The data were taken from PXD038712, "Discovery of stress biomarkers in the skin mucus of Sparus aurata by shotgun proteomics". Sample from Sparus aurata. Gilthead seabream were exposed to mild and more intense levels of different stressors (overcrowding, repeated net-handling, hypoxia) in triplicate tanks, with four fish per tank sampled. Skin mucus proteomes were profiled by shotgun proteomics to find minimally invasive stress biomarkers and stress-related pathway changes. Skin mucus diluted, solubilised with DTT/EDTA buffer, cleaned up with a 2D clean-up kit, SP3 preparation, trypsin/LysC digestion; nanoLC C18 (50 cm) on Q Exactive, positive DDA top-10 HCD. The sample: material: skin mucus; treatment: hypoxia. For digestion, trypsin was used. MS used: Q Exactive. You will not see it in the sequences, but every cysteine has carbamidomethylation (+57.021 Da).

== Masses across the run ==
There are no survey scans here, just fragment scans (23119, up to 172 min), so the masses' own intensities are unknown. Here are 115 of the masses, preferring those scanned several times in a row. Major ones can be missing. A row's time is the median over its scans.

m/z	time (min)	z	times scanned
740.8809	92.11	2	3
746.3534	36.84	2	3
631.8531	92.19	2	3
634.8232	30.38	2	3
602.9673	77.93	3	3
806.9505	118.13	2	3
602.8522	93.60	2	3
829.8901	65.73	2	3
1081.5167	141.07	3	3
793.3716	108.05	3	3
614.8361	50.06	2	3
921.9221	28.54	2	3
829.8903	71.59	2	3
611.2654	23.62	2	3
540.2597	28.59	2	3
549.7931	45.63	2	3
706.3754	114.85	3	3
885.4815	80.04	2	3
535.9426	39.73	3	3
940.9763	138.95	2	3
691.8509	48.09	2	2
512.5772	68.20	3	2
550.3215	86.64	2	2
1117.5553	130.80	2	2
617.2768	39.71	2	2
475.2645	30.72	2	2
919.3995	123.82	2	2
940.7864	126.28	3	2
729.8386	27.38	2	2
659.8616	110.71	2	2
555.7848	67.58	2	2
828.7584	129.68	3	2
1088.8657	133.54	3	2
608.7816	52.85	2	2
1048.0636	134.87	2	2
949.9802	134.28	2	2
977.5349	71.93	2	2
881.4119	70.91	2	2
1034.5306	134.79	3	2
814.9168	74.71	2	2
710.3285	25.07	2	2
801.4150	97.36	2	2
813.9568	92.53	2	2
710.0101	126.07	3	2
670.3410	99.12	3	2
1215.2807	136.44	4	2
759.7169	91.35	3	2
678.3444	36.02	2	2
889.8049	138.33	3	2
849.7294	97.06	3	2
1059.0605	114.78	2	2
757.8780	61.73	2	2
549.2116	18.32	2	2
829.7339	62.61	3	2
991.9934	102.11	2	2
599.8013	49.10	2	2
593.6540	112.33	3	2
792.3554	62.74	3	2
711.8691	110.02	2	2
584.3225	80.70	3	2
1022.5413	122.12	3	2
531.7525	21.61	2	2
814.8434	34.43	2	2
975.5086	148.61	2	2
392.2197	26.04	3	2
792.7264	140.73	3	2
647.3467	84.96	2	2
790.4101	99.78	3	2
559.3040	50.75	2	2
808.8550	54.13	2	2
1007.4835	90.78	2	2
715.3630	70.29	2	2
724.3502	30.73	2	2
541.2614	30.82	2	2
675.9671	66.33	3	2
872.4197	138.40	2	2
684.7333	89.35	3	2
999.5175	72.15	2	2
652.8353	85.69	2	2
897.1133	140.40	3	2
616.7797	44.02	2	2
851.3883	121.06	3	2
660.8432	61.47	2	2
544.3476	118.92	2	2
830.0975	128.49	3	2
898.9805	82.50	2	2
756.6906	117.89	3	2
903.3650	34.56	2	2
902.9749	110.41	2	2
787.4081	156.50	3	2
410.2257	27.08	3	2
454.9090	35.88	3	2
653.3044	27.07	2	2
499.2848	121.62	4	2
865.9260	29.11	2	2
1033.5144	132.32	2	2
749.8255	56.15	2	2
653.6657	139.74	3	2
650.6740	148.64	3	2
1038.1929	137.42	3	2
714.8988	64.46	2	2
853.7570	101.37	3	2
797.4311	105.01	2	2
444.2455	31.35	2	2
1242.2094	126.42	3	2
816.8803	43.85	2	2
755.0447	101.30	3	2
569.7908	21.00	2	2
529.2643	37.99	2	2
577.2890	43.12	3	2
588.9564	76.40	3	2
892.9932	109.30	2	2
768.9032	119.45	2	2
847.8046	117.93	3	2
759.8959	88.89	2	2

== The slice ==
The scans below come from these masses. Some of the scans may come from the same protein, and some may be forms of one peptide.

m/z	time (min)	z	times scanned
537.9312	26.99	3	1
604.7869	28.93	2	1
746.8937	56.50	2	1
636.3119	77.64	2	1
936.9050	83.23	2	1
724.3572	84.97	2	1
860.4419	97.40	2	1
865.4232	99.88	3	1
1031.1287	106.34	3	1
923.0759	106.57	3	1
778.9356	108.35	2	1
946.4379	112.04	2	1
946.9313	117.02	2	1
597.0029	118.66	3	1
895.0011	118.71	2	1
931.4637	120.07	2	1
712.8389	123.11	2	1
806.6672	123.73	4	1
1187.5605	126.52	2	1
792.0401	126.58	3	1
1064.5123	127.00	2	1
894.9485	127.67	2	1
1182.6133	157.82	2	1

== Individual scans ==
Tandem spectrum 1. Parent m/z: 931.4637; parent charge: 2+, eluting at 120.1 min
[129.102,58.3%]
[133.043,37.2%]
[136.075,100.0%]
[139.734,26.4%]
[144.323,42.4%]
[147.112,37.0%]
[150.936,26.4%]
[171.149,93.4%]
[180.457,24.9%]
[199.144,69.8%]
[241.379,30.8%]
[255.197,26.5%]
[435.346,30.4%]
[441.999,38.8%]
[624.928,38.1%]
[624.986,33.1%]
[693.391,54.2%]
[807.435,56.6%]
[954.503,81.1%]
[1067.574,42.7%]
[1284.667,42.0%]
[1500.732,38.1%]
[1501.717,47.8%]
Assigned peaks:
* 147.112 = y(1)
* 693.391 = y(6)
* 807.435 = y(7)
* 954.503 = y(8)
* 199.144 = b(2)
* 129.102 = y(1)-H2O
* 171.149 = a(2)
* 133.043 = Imm-C(cam)
* 136.075 = Imm-Y
Peptide: VVYGCSELFNASQFIK
Est. probability: 0.90
Competing matches: none close
From: Sec1 family domain-containing protein 1 (SCFD1, A0A671V9B9)

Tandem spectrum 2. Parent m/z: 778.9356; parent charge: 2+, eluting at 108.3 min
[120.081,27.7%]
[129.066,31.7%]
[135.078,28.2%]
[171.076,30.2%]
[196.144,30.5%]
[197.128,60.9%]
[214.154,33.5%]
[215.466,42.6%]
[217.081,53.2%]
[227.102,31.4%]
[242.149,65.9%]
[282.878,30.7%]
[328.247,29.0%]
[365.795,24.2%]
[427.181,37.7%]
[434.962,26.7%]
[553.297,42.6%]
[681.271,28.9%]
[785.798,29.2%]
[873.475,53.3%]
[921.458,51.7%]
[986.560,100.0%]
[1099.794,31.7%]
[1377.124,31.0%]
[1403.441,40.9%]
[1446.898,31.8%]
Assigned peaks:
* 873.475 = y(9)
* 986.560 = y(10)
* 242.149 = b(2)
* 553.297 = b(5)-H2O
* 214.154 = a(2)
Peptide: QLSELLRPGSSSILG
Est. probability: 0.60
Competing matches: none close
From: histone acetyltransferase (CREBBP, A0A671Y9V5), if the peptide is right

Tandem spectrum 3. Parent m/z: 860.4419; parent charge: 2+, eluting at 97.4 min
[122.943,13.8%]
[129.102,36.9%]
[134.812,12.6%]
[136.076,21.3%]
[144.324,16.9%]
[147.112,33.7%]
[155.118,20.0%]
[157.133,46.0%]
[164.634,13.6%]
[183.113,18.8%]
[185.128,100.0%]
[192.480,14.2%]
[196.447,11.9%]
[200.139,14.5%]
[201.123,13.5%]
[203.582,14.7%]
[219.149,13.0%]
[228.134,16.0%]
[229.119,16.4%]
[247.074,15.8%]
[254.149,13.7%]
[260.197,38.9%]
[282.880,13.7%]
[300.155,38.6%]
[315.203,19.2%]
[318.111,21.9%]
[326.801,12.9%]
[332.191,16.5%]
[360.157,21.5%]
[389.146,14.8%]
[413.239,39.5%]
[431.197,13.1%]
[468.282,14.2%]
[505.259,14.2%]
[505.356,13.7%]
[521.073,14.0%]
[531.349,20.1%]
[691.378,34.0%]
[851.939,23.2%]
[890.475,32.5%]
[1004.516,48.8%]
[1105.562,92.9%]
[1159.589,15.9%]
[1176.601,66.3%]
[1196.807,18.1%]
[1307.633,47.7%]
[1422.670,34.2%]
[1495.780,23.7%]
Assigned peaks:
* 147.112 = y(1)
* 260.197 = y(2)
* 531.349 = y(5)
* 691.378 = y(6)
* 890.475 = y(8)
* 1004.516 = y(9)
* 1105.562 = y(10)
* 1176.601 = y(11)
* 1307.633 = y(12)
* 1422.670 = y(13)
* 185.128 = b(2)
* 413.239 = b(4)
* 129.102 = y(1)-H2O
* 157.133 = a(2)
* 183.113 = int(SL-H2O)
* 201.123 = int(SL)
* 229.119 = int(LD)
* 247.074 = int(DM)
* 300.155 = int(ALD)
* 318.111 = int(DMA)
* 360.157 = int(LDM)
* 431.197 = int(ALDM)
Peptide: LALDMATNAQCASLLK
Est. probability: 0.99
Competing matches: none close
From: Osteoclast-stimulating factor 1 (OSTF1, A0A671UW34)

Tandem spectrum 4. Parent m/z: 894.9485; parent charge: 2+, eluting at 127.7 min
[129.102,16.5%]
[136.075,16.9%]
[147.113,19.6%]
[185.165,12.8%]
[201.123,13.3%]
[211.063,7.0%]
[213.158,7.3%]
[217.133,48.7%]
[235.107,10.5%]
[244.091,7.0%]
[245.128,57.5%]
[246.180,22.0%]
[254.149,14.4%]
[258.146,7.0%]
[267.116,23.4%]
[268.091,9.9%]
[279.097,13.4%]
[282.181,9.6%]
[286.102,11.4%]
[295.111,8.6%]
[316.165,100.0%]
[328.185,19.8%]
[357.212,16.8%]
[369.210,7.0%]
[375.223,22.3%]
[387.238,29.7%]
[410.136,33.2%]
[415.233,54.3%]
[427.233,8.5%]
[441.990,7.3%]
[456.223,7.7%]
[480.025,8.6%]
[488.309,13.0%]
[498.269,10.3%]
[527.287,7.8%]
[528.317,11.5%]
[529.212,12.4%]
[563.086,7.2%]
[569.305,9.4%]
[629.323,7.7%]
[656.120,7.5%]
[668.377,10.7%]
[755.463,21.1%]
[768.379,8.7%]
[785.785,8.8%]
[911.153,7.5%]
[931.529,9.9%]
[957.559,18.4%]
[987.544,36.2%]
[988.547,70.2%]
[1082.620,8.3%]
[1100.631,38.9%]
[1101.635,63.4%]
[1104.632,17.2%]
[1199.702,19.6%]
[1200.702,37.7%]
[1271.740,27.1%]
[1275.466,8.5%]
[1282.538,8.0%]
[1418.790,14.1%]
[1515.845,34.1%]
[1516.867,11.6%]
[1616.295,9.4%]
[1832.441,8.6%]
Assigned peaks:
* 147.113 = y(1)
* 375.223 = y(3)
* 755.463 = y(7)
* 957.559 = y(9)
* 1104.632 = y(10)
* 295.111 = b(2)
* 410.136 = b(3)
* 129.102 = y(1)-H2O
* 258.146 = y(2)-H2O
* 357.212 = y(3)-H2O
* 267.116 = a(2)
* 136.075 = Imm-Y
Peptide: MYDFQFTTPALVVEK
Est. probability: 0.98
Competing matches: none close
From: Dynein light intermediate chain (DYNC1LI2, A0A671TMC1)

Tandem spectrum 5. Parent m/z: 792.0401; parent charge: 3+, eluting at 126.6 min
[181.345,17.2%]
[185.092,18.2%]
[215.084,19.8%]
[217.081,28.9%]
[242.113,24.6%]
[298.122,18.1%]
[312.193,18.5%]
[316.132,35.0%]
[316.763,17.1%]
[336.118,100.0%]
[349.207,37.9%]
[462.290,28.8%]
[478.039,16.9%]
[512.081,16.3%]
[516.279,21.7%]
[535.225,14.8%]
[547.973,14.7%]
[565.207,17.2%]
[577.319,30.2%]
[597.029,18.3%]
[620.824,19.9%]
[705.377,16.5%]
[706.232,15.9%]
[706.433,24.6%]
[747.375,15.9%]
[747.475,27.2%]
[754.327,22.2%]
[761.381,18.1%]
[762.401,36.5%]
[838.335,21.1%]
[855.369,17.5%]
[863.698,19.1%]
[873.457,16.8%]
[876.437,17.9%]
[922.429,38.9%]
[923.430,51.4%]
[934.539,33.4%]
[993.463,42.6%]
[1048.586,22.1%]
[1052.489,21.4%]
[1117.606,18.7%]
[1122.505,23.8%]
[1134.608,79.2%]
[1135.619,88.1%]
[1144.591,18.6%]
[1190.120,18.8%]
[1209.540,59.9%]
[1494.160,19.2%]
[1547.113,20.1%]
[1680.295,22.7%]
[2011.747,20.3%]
Assigned peaks:
* 349.207 = y(3)
* 462.290 = y(4)
* 577.319 = y(5)
* 705.377 = y(6)
* 762.401 = y(7)
* 922.429 = y(8)
* 993.463 = y(9)
* 1122.505 = y(10)
* 1209.540 = y(11)
* 754.327 = b(6)
* 1052.489 = b(9)
* 215.084 = b(2)-H2O
* 316.132 = b(3)-H2O
Peptide: MTTLFCINALSEACGQDITTK
Est. probability: 0.99
Competing matches: none close
From: Protein phosphatase 2, regulatory subunit A, beta b (PPP2R1B, A0A671WJ40)

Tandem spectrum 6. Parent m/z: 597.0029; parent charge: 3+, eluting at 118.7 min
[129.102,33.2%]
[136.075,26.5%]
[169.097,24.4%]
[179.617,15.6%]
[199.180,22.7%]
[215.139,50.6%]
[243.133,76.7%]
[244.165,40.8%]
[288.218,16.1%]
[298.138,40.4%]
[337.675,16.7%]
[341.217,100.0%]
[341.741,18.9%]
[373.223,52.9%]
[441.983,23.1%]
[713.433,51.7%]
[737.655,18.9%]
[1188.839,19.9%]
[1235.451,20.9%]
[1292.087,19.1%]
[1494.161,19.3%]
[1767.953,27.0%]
Assigned peaks:
* 244.165 = y(2)
* 341.217 = y(3)
* 243.133 = b(2)
* 713.433 = b(6)
* 129.102 = y(1)-H2O
* 215.139 = a(2)
* 169.097 = int(PA)
* 298.138 = int(PAE)
* 373.223 = int(PFK)
* 136.075 = Imm-Y
Peptide: IEIIFPAEYPFKPPK
Est. probability: 0.90
Competing matches: none close
From: E2 ubiquitin-conjugating enzyme (ube2l3a, A0A671TQB6)

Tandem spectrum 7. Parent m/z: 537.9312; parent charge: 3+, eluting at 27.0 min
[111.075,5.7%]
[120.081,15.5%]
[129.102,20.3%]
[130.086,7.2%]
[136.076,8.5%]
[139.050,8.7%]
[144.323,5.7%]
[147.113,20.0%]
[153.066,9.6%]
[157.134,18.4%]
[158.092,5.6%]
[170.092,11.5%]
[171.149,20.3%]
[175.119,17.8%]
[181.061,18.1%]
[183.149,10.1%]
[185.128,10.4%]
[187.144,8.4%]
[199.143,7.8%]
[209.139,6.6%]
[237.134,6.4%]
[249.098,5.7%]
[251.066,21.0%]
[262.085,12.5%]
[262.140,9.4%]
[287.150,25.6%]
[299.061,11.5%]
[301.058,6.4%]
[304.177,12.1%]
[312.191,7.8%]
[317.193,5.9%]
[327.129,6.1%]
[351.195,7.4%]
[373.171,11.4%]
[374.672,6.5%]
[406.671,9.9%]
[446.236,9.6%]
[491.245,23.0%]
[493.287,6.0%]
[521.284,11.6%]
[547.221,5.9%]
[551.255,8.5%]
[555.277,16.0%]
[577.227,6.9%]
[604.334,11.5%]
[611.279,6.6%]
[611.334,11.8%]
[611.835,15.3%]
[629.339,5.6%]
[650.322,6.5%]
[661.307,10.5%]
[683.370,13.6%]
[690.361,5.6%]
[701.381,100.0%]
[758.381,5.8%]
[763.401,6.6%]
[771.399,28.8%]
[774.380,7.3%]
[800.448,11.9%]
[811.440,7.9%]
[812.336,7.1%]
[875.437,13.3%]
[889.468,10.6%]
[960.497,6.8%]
Assigned peaks:
* 147.113 = y(1)
* 262.140 = y(2)
* 491.245 = y(4)
* 604.334 = y(5)
* 701.381 = y(6)
* 351.195 = y(6)(2+)
* 800.448 = y(7)
* 611.334 = y(11)(2+)
* 262.085 = b(2)
* 547.221 = b(5)
* 812.336 = b(7)
* 406.671 = b(7)(2+)
* 129.102 = y(1)-H2O
* 130.086 = y(1)-NH3
* 373.171 = y(3)-NH3
* 683.370 = y(6)-H2O
* 327.129 = b(3)-CH4SO
* 611.279 = b(6)-CH4SO
* 312.191 = int(PLT)
* 555.277 = int(PLTQD)
* 611.835 = y(11)(2+) iso1
Peptide: NM[+15.9949]EGVQHVPLTQDK
Est. probability: 0.99
Competing matches: none close
From: Proteasome subunit beta (PSMB1, A0A671U3W2)

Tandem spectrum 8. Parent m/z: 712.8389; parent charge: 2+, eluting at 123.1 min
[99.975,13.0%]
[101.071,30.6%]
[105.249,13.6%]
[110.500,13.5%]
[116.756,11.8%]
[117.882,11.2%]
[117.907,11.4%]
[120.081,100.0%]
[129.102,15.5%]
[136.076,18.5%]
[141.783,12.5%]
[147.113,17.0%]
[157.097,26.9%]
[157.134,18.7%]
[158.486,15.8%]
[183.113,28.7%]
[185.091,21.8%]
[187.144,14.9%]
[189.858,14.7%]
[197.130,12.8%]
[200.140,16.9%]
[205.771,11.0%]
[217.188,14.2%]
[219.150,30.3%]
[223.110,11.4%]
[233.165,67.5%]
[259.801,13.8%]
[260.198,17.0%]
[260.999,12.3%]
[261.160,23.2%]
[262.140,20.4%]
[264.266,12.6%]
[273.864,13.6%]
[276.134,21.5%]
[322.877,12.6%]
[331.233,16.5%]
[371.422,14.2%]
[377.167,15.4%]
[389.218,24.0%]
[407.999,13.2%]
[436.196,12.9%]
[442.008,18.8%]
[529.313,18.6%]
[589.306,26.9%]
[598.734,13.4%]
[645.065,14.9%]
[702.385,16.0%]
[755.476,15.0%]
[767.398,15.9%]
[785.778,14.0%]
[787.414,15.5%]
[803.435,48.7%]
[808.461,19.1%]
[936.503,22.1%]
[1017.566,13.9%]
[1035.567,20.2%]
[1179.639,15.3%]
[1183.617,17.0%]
Assigned peaks: no assignments
Peptide: no peptide assigned

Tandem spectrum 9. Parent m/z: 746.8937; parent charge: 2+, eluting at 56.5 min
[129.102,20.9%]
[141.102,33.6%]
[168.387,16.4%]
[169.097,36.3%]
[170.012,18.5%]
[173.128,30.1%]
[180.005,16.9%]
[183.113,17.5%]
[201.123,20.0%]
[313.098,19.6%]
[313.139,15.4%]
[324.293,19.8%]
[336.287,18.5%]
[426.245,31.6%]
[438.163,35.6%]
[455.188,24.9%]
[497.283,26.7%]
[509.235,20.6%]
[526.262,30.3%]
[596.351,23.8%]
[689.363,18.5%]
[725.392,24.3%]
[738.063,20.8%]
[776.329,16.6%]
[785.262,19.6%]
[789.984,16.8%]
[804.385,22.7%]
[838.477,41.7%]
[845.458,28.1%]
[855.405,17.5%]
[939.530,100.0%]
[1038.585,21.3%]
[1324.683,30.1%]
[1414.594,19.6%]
Assigned peaks:
* 426.245 = y(4)
* 497.283 = y(5)
* 596.351 = y(6)
* 725.392 = y(7)
* 838.477 = y(8)
* 939.530 = y(9)
* 1038.585 = y(10)
* 1324.683 = y(13)
* 169.097 = b(2)
* 455.188 = b(5)
* 689.363 = y(14)-H2O(2+)
* 438.163 = b(5)-NH3
* 141.102 = a(2)
* 173.128 = int(VT-CO)
* 183.113 = int(VT-H2O)
* 201.123 = int(VT)
Peptide: PADGNVTLEVAPGPR
Est. probability: 0.99
Competing matches: none close
From: Uncharacterized LOC115594137 (si:dkey-250d21.1, A0A671VPK0)

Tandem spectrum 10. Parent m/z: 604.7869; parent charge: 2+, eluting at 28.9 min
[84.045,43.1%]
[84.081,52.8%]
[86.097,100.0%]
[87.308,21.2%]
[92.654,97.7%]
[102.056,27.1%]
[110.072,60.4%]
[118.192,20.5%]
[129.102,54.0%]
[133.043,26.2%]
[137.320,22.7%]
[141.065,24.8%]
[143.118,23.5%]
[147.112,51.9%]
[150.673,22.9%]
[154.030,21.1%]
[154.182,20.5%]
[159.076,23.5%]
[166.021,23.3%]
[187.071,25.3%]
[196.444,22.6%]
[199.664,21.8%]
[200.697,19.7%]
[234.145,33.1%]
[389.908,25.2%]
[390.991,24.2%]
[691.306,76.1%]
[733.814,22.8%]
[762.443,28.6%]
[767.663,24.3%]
Assigned peaks: no assignments
Peptide: no reliable match

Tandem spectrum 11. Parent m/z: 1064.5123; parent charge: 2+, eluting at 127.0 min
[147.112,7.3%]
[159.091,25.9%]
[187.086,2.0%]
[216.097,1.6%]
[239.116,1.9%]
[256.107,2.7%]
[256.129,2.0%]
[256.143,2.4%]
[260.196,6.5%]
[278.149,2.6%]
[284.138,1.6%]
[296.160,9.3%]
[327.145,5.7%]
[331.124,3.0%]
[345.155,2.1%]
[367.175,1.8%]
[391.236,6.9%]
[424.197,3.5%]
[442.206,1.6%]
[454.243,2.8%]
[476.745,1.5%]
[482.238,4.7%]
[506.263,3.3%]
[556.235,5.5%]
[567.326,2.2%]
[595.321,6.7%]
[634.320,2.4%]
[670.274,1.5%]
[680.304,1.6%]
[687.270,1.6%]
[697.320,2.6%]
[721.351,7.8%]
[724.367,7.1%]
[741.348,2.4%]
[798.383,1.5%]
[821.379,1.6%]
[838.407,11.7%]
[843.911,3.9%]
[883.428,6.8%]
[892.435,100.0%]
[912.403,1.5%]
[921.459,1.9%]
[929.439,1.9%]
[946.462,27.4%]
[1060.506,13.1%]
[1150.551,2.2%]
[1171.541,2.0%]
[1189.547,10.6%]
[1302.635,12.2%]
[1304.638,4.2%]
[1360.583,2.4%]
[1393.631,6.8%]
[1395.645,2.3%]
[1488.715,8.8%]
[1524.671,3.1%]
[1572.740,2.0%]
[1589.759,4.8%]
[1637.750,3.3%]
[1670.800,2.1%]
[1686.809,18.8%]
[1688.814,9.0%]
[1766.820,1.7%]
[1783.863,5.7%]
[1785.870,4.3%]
Assigned peaks: no assignments
Peptide: no reliable match

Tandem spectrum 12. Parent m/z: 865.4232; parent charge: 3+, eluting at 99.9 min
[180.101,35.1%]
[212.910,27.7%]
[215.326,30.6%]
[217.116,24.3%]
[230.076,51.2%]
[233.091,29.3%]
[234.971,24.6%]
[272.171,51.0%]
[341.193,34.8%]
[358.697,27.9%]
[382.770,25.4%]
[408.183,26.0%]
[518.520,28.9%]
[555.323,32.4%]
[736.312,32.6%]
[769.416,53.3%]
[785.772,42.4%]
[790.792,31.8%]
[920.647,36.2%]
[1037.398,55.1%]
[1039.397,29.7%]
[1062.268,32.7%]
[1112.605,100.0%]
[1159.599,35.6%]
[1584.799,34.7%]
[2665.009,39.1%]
Assigned peaks:
* 341.193 = y(3)
* 555.323 = y(5)
* 769.416 = y(7)
* 1112.605 = y(10)
* 233.091 = b(2)-H2O
Peptide: YSTTGISELQNCQPFVVDTLHGK
Est. probability: 0.60
Competing matches: none close
From: Amidophosphoribosyltransferase (PPAT, A0A671TWE0), if the peptide is right

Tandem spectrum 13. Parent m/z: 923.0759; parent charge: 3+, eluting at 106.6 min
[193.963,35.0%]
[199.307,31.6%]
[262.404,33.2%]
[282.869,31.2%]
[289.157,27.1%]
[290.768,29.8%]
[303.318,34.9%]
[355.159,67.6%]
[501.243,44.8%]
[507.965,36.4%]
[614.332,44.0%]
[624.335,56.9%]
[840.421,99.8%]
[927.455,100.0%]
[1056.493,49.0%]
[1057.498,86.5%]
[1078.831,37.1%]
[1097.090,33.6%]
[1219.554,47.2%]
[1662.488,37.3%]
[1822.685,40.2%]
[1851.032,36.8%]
Assigned peaks:
* 501.243 = y(3)
* 614.332 = y(4)
* 840.421 = y(6)
* 927.455 = y(7)
* 1056.493 = y(8)
* 1219.554 = y(9)
* 624.335 = b(6)
* 355.159 = int(PEQ)
Peptide: VAPEQVCFSEEASNYESPEIYYR
Est. probability: 0.90
Competing matches: none close
From: Uncharacterized LOC115594137 (si:dkey-250d21.1, A0A671VPK0)

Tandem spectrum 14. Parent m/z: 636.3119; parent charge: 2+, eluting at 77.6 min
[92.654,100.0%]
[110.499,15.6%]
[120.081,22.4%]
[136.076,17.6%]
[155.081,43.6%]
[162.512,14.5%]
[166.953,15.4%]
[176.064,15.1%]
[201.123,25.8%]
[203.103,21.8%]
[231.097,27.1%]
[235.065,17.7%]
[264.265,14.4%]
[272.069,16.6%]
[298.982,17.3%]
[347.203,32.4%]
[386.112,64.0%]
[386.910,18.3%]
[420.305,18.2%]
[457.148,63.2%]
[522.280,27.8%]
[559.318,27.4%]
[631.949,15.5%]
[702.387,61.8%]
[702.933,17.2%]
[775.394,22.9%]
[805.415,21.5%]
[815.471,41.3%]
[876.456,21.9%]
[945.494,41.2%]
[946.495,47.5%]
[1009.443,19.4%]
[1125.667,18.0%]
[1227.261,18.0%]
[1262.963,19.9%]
Assigned peaks:
* 347.203 = y(3)
* 702.387 = y(6)
* 815.471 = y(7)
* 272.069 = b(2)
* 386.112 = b(3)
* 457.148 = b(4)
* 1009.443 = b(9)-NH3
Peptide: CQ[-17.0265]NALQQVTAR
Est. probability: 0.45
Competing matches: CQN[-17.0265]ALQQVTAR (confidence 0.30)
Localization is not certain.
From: glutamine--fructose-6-phosphate transaminase (isomerizing) (GFPT2, A0A671WFI5), if the peptide is right

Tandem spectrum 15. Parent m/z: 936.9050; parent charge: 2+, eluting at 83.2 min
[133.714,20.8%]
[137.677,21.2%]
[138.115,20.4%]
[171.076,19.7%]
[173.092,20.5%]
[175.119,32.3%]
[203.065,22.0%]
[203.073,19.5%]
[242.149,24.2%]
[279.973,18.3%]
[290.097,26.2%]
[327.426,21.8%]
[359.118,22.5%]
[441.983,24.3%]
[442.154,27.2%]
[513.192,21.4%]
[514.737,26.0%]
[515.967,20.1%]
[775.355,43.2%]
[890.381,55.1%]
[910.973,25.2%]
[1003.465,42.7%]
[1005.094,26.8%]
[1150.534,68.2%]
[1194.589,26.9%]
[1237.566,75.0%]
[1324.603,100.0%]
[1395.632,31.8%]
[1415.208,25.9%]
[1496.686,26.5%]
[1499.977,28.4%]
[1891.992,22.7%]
Assigned peaks:
* 175.119 = y(1)
* 775.355 = y(6)
* 890.381 = y(7)
* 1003.465 = y(8)
* 1150.534 = y(9)
* 1237.566 = y(10)
* 1324.603 = y(11)
* 1395.632 = y(12)
* 1496.686 = y(13)
* 203.065 = b(2)
* 290.097 = b(3)
* 359.118 = b(4)-H2O
* 173.092 = int(TA)
Peptide: SDSSTASSFLDNDELER
Est. probability: 0.99
Competing matches: none close
From: RNA-binding protein 39 (RBM39, A0A671XHN3)

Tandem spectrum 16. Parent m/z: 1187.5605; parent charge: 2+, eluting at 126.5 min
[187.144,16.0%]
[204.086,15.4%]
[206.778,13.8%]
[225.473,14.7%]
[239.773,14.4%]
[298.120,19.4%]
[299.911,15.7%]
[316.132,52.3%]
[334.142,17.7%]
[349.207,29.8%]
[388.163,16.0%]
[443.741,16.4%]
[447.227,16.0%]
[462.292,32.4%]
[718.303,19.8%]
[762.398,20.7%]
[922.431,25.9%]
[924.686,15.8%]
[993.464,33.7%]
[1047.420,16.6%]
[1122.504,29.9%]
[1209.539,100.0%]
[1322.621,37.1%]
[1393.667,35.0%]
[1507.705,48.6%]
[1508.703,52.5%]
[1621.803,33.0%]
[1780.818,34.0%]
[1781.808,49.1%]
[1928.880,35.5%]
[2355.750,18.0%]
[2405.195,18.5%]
Same neutral mass as scan 5, in a different charge state and at about the same time. The peaks in common include scan 5's y(3), y(4), y(7), y(8), y(9), y(10) and y(11).
Assigned peaks:
* 349.207 = y(3)
* 462.292 = y(4)
* 762.398 = y(7)
* 922.431 = y(8)
* 993.464 = y(9)
* 1122.504 = y(10)
* 1209.539 = y(11)
* 1322.621 = y(12)
* 1393.667 = y(13)
* 1507.705 = y(14)
* 1780.818 = y(16)
* 334.142 = b(3)
* 447.227 = b(4)
* 316.132 = b(3)-H2O
* 388.163 = int(CIN)
* 1508.703 = y(14) iso1
* 1781.808 = y(16) iso1
Peptide: MTTLFCINALSEACGQDITTK
Est. probability: 0.99
Competing matches: none close
From: Protein phosphatase 2, regulatory subunit A, beta b (PPP2R1B, A0A671WJ40)

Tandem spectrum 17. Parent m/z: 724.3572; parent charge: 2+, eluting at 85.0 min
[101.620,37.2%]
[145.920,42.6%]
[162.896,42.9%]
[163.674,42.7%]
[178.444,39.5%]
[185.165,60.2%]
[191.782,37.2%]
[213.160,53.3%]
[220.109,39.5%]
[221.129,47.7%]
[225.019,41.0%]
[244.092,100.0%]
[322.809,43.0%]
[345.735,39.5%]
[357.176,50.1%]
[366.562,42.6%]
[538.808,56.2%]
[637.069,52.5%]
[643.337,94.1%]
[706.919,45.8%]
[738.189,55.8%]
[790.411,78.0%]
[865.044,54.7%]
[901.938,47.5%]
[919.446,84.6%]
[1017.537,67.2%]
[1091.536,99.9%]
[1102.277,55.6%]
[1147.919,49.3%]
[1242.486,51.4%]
Assigned peaks:
* 643.337 = y(5)
* 790.411 = y(6)
* 919.446 = y(7)
* 1091.536 = y(9)
* 244.092 = b(2)
* 357.176 = b(3)
Peptide: ENITAEFPEEIR
Est. probability: 0.90
Competing matches: none close
From: Uncharacterized LOC115594137 (si:dkey-250d21.1, A0A671VPK0)

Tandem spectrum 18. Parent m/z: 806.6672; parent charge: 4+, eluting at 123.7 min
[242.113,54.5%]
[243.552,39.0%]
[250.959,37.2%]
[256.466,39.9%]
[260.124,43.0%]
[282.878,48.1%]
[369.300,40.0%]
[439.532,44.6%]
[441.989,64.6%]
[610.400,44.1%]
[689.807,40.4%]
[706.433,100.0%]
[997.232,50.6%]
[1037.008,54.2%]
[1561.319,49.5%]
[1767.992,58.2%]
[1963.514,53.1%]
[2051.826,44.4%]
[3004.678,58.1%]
Assigned peaks: no assignments
Peptide: unassigned

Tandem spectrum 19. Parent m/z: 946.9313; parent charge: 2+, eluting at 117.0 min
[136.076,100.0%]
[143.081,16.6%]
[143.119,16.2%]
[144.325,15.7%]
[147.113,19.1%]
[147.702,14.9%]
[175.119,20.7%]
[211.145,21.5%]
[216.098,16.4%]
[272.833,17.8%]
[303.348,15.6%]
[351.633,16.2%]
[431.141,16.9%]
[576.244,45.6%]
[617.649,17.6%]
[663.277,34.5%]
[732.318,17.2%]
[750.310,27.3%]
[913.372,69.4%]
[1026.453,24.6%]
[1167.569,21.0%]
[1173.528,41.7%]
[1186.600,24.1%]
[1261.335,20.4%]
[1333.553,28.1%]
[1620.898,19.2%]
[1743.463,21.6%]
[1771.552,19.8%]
Assigned peaks:
* 147.113 = y(1)
* 576.244 = y(5)
* 663.277 = y(6)
* 750.310 = y(7)
* 913.372 = y(8)
* 1026.453 = y(9)
* 1173.528 = y(10)
* 1333.553 = y(11)
* 211.145 = int(PL)
* 136.076 = Imm-Y
Peptide: VSYPLCFIYSSPN[+0.9840]GCK
Est. probability: 0.90
Competing matches: none close
From: Glia maturation factor (gmfg, A0A671UPP9)

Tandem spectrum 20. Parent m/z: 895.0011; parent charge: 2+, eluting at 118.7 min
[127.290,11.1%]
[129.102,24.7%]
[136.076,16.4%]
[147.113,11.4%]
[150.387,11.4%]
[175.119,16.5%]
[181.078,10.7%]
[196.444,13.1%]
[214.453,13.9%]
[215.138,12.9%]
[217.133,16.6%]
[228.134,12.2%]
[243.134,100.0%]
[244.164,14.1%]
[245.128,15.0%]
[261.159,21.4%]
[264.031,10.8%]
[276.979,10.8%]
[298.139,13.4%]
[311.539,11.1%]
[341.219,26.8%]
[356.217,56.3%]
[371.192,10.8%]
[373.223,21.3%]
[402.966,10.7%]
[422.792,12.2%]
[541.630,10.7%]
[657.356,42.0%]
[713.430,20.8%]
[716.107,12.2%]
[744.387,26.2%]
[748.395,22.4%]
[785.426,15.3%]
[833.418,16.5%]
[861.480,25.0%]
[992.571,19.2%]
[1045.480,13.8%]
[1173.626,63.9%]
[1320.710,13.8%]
The same neutral mass as scan 6, in a different charge state and at about the same time. Recurring here: scan 6's b(2), b(6), y(2) and y(3).
Assigned peaks:
* 147.113 = y(1)
* 244.164 = y(2)
* 341.219 = y(3)
* 243.134 = b(2)
* 356.217 = b(3)
* 713.430 = b(6)
* 1173.626 = b(10)
* 1320.710 = b(11)
* 129.102 = y(1)-H2O
* 215.138 = a(2)
* 217.133 = int(FP-CO)
* 245.128 = int(FP)
* 261.159 = int(IF)
* 298.139 = int(PAE)
* 373.223 = int(PFK)
* 136.076 = Imm-Y
Peptide: IEIIFPAEYPFKPPK
Est. probability: 0.99
Competing matches: none close
From: E2 ubiquitin-conjugating enzyme (ube2l3a, A0A671TQB6)
Further peaks fit a co-eluting peptide: HTVEVLSLLSDDVETDDASPGENLK (3+, m/z 895.11): y(6) 657.356, y(7) 744.387, b(9) 992.571, y(10) 1045.480

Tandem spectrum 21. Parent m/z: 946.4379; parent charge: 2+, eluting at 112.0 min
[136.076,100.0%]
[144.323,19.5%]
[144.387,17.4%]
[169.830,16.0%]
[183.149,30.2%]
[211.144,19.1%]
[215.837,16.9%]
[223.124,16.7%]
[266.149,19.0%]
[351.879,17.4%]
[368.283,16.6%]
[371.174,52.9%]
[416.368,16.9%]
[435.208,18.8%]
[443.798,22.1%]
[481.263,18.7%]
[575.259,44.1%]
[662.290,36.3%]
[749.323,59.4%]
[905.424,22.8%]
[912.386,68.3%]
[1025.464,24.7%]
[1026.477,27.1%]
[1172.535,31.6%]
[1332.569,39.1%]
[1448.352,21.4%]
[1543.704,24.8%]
Relative to scan 19, this peptide measures about 0.99 Da lighter. Moved by the same mass: scan 19's y(5) to 575.259, y(6) to 662.290, y(7) to 749.323, y(8) to 912.386, y(9) to 1025.464.
Assigned peaks:
* 575.259 = y(5)
* 662.290 = y(6)
* 749.323 = y(7)
* 912.386 = y(8)
* 1025.464 = y(9)
* 1172.535 = y(10)
* 1332.569 = y(11)
* 183.149 = int(PL-CO)
* 211.144 = int(PL)
* 371.174 = int(PLC)
* 136.076 = Imm-Y
Peptide: VSYPLCFIYSSPNGCK
Est. probability: 0.90
Competing matches: none close
From: Glia maturation factor (gmfg, A0A671UPP9)

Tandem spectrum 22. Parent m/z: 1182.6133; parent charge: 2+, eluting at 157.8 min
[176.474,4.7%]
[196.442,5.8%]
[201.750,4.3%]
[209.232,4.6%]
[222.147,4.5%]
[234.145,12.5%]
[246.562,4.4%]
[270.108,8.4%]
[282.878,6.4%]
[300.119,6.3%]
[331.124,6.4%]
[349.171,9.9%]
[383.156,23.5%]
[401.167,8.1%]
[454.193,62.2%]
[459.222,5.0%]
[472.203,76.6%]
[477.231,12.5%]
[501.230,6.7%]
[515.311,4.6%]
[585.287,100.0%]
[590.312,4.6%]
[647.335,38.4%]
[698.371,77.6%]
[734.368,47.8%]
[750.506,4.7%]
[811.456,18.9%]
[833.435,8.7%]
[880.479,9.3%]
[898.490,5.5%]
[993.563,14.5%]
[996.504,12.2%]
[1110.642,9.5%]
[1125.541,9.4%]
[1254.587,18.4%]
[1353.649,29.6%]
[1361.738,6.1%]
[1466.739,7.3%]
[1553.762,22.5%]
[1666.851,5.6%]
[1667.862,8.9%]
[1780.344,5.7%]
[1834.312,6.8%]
Assigned peaks:
* 1353.649 = y(12)
* 1553.762 = y(14)
* 1666.851 = y(15)
* 698.371 = b(6)
* 811.456 = b(7)
* 993.563 = b(9)-H2O
* 1667.862 = y(15) iso1
Peptide: AEDLLRLISSVSTDIM[+15.9949]LMANR
Est. probability: 0.30
Competing matches: none close

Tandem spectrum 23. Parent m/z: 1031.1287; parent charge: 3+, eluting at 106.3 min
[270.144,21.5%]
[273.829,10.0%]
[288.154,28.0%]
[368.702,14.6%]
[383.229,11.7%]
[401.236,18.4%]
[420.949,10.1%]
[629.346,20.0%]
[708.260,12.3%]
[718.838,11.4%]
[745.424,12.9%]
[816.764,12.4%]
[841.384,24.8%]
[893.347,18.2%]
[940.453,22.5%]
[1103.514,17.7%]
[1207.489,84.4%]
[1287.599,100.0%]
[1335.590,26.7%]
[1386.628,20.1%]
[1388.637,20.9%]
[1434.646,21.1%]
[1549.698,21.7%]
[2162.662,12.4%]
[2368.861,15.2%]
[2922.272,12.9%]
Assigned peaks: no assignments
Peptide: unidentified

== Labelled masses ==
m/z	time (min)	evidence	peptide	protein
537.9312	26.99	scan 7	NM[+15.9949]EGVQHVPLTQDK	PSMB1
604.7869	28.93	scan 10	unknown	-
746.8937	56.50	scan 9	PADGNVTLEVAPGPR	si:dkey-250d21.1
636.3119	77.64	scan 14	CQ[-17.0265]NALQQVTAR (only a guess)	GFPT2, if the peptide is right
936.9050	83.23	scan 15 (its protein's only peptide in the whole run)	SDSSTASSFLDNDELER	RBM39 (rests on one peptide)
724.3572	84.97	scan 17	ENITAEFPEEIR	si:dkey-250d21.1
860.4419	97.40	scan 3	LALDMATNAQCASLLK	OSTF1
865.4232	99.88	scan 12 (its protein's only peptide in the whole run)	YSTTGISELQNCQPFVVDTLHGK (uncertain)	PPAT, if the peptide is right (rests on one peptide)
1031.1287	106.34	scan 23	unknown	-
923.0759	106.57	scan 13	VAPEQVCFSEEASNYESPEIYYR	si:dkey-250d21.1
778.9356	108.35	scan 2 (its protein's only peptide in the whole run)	QLSELLRPGSSSILG (uncertain)	CREBBP, if the peptide is right (rests on one peptide)
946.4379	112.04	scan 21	VSYPLCFIYSSPNGCK	gmfg
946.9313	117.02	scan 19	VSYPLCFIYSSPN[+0.9840]GCK	gmfg
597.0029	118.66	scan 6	IEIIFPAEYPFKPPK	ube2l3a
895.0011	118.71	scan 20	IEIIFPAEYPFKPPK	ube2l3a
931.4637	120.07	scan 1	VVYGCSELFNASQFIK	SCFD1
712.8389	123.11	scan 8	unknown	-
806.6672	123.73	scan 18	unknown	-
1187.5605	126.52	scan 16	MTTLFCINALSEACGQDITTK	PPP2R1B
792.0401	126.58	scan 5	MTTLFCINALSEACGQDITTK	PPP2R1B
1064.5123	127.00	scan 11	unknown	-
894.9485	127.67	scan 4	MYDFQFTTPALVVEK	DYNC1LI2
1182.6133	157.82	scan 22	AEDLLRLISSVSTDIM[+15.9949]LMANR (only a guess)	-

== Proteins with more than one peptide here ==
- Scans 9, 13 and 17: 3 peptides of Uncharacterized LOC115594137 (si:dkey-250d21.1, A0A671VPK0). These scans cover residues 121-132, 1735-1757 and 1966-1980 of its 2448 residues.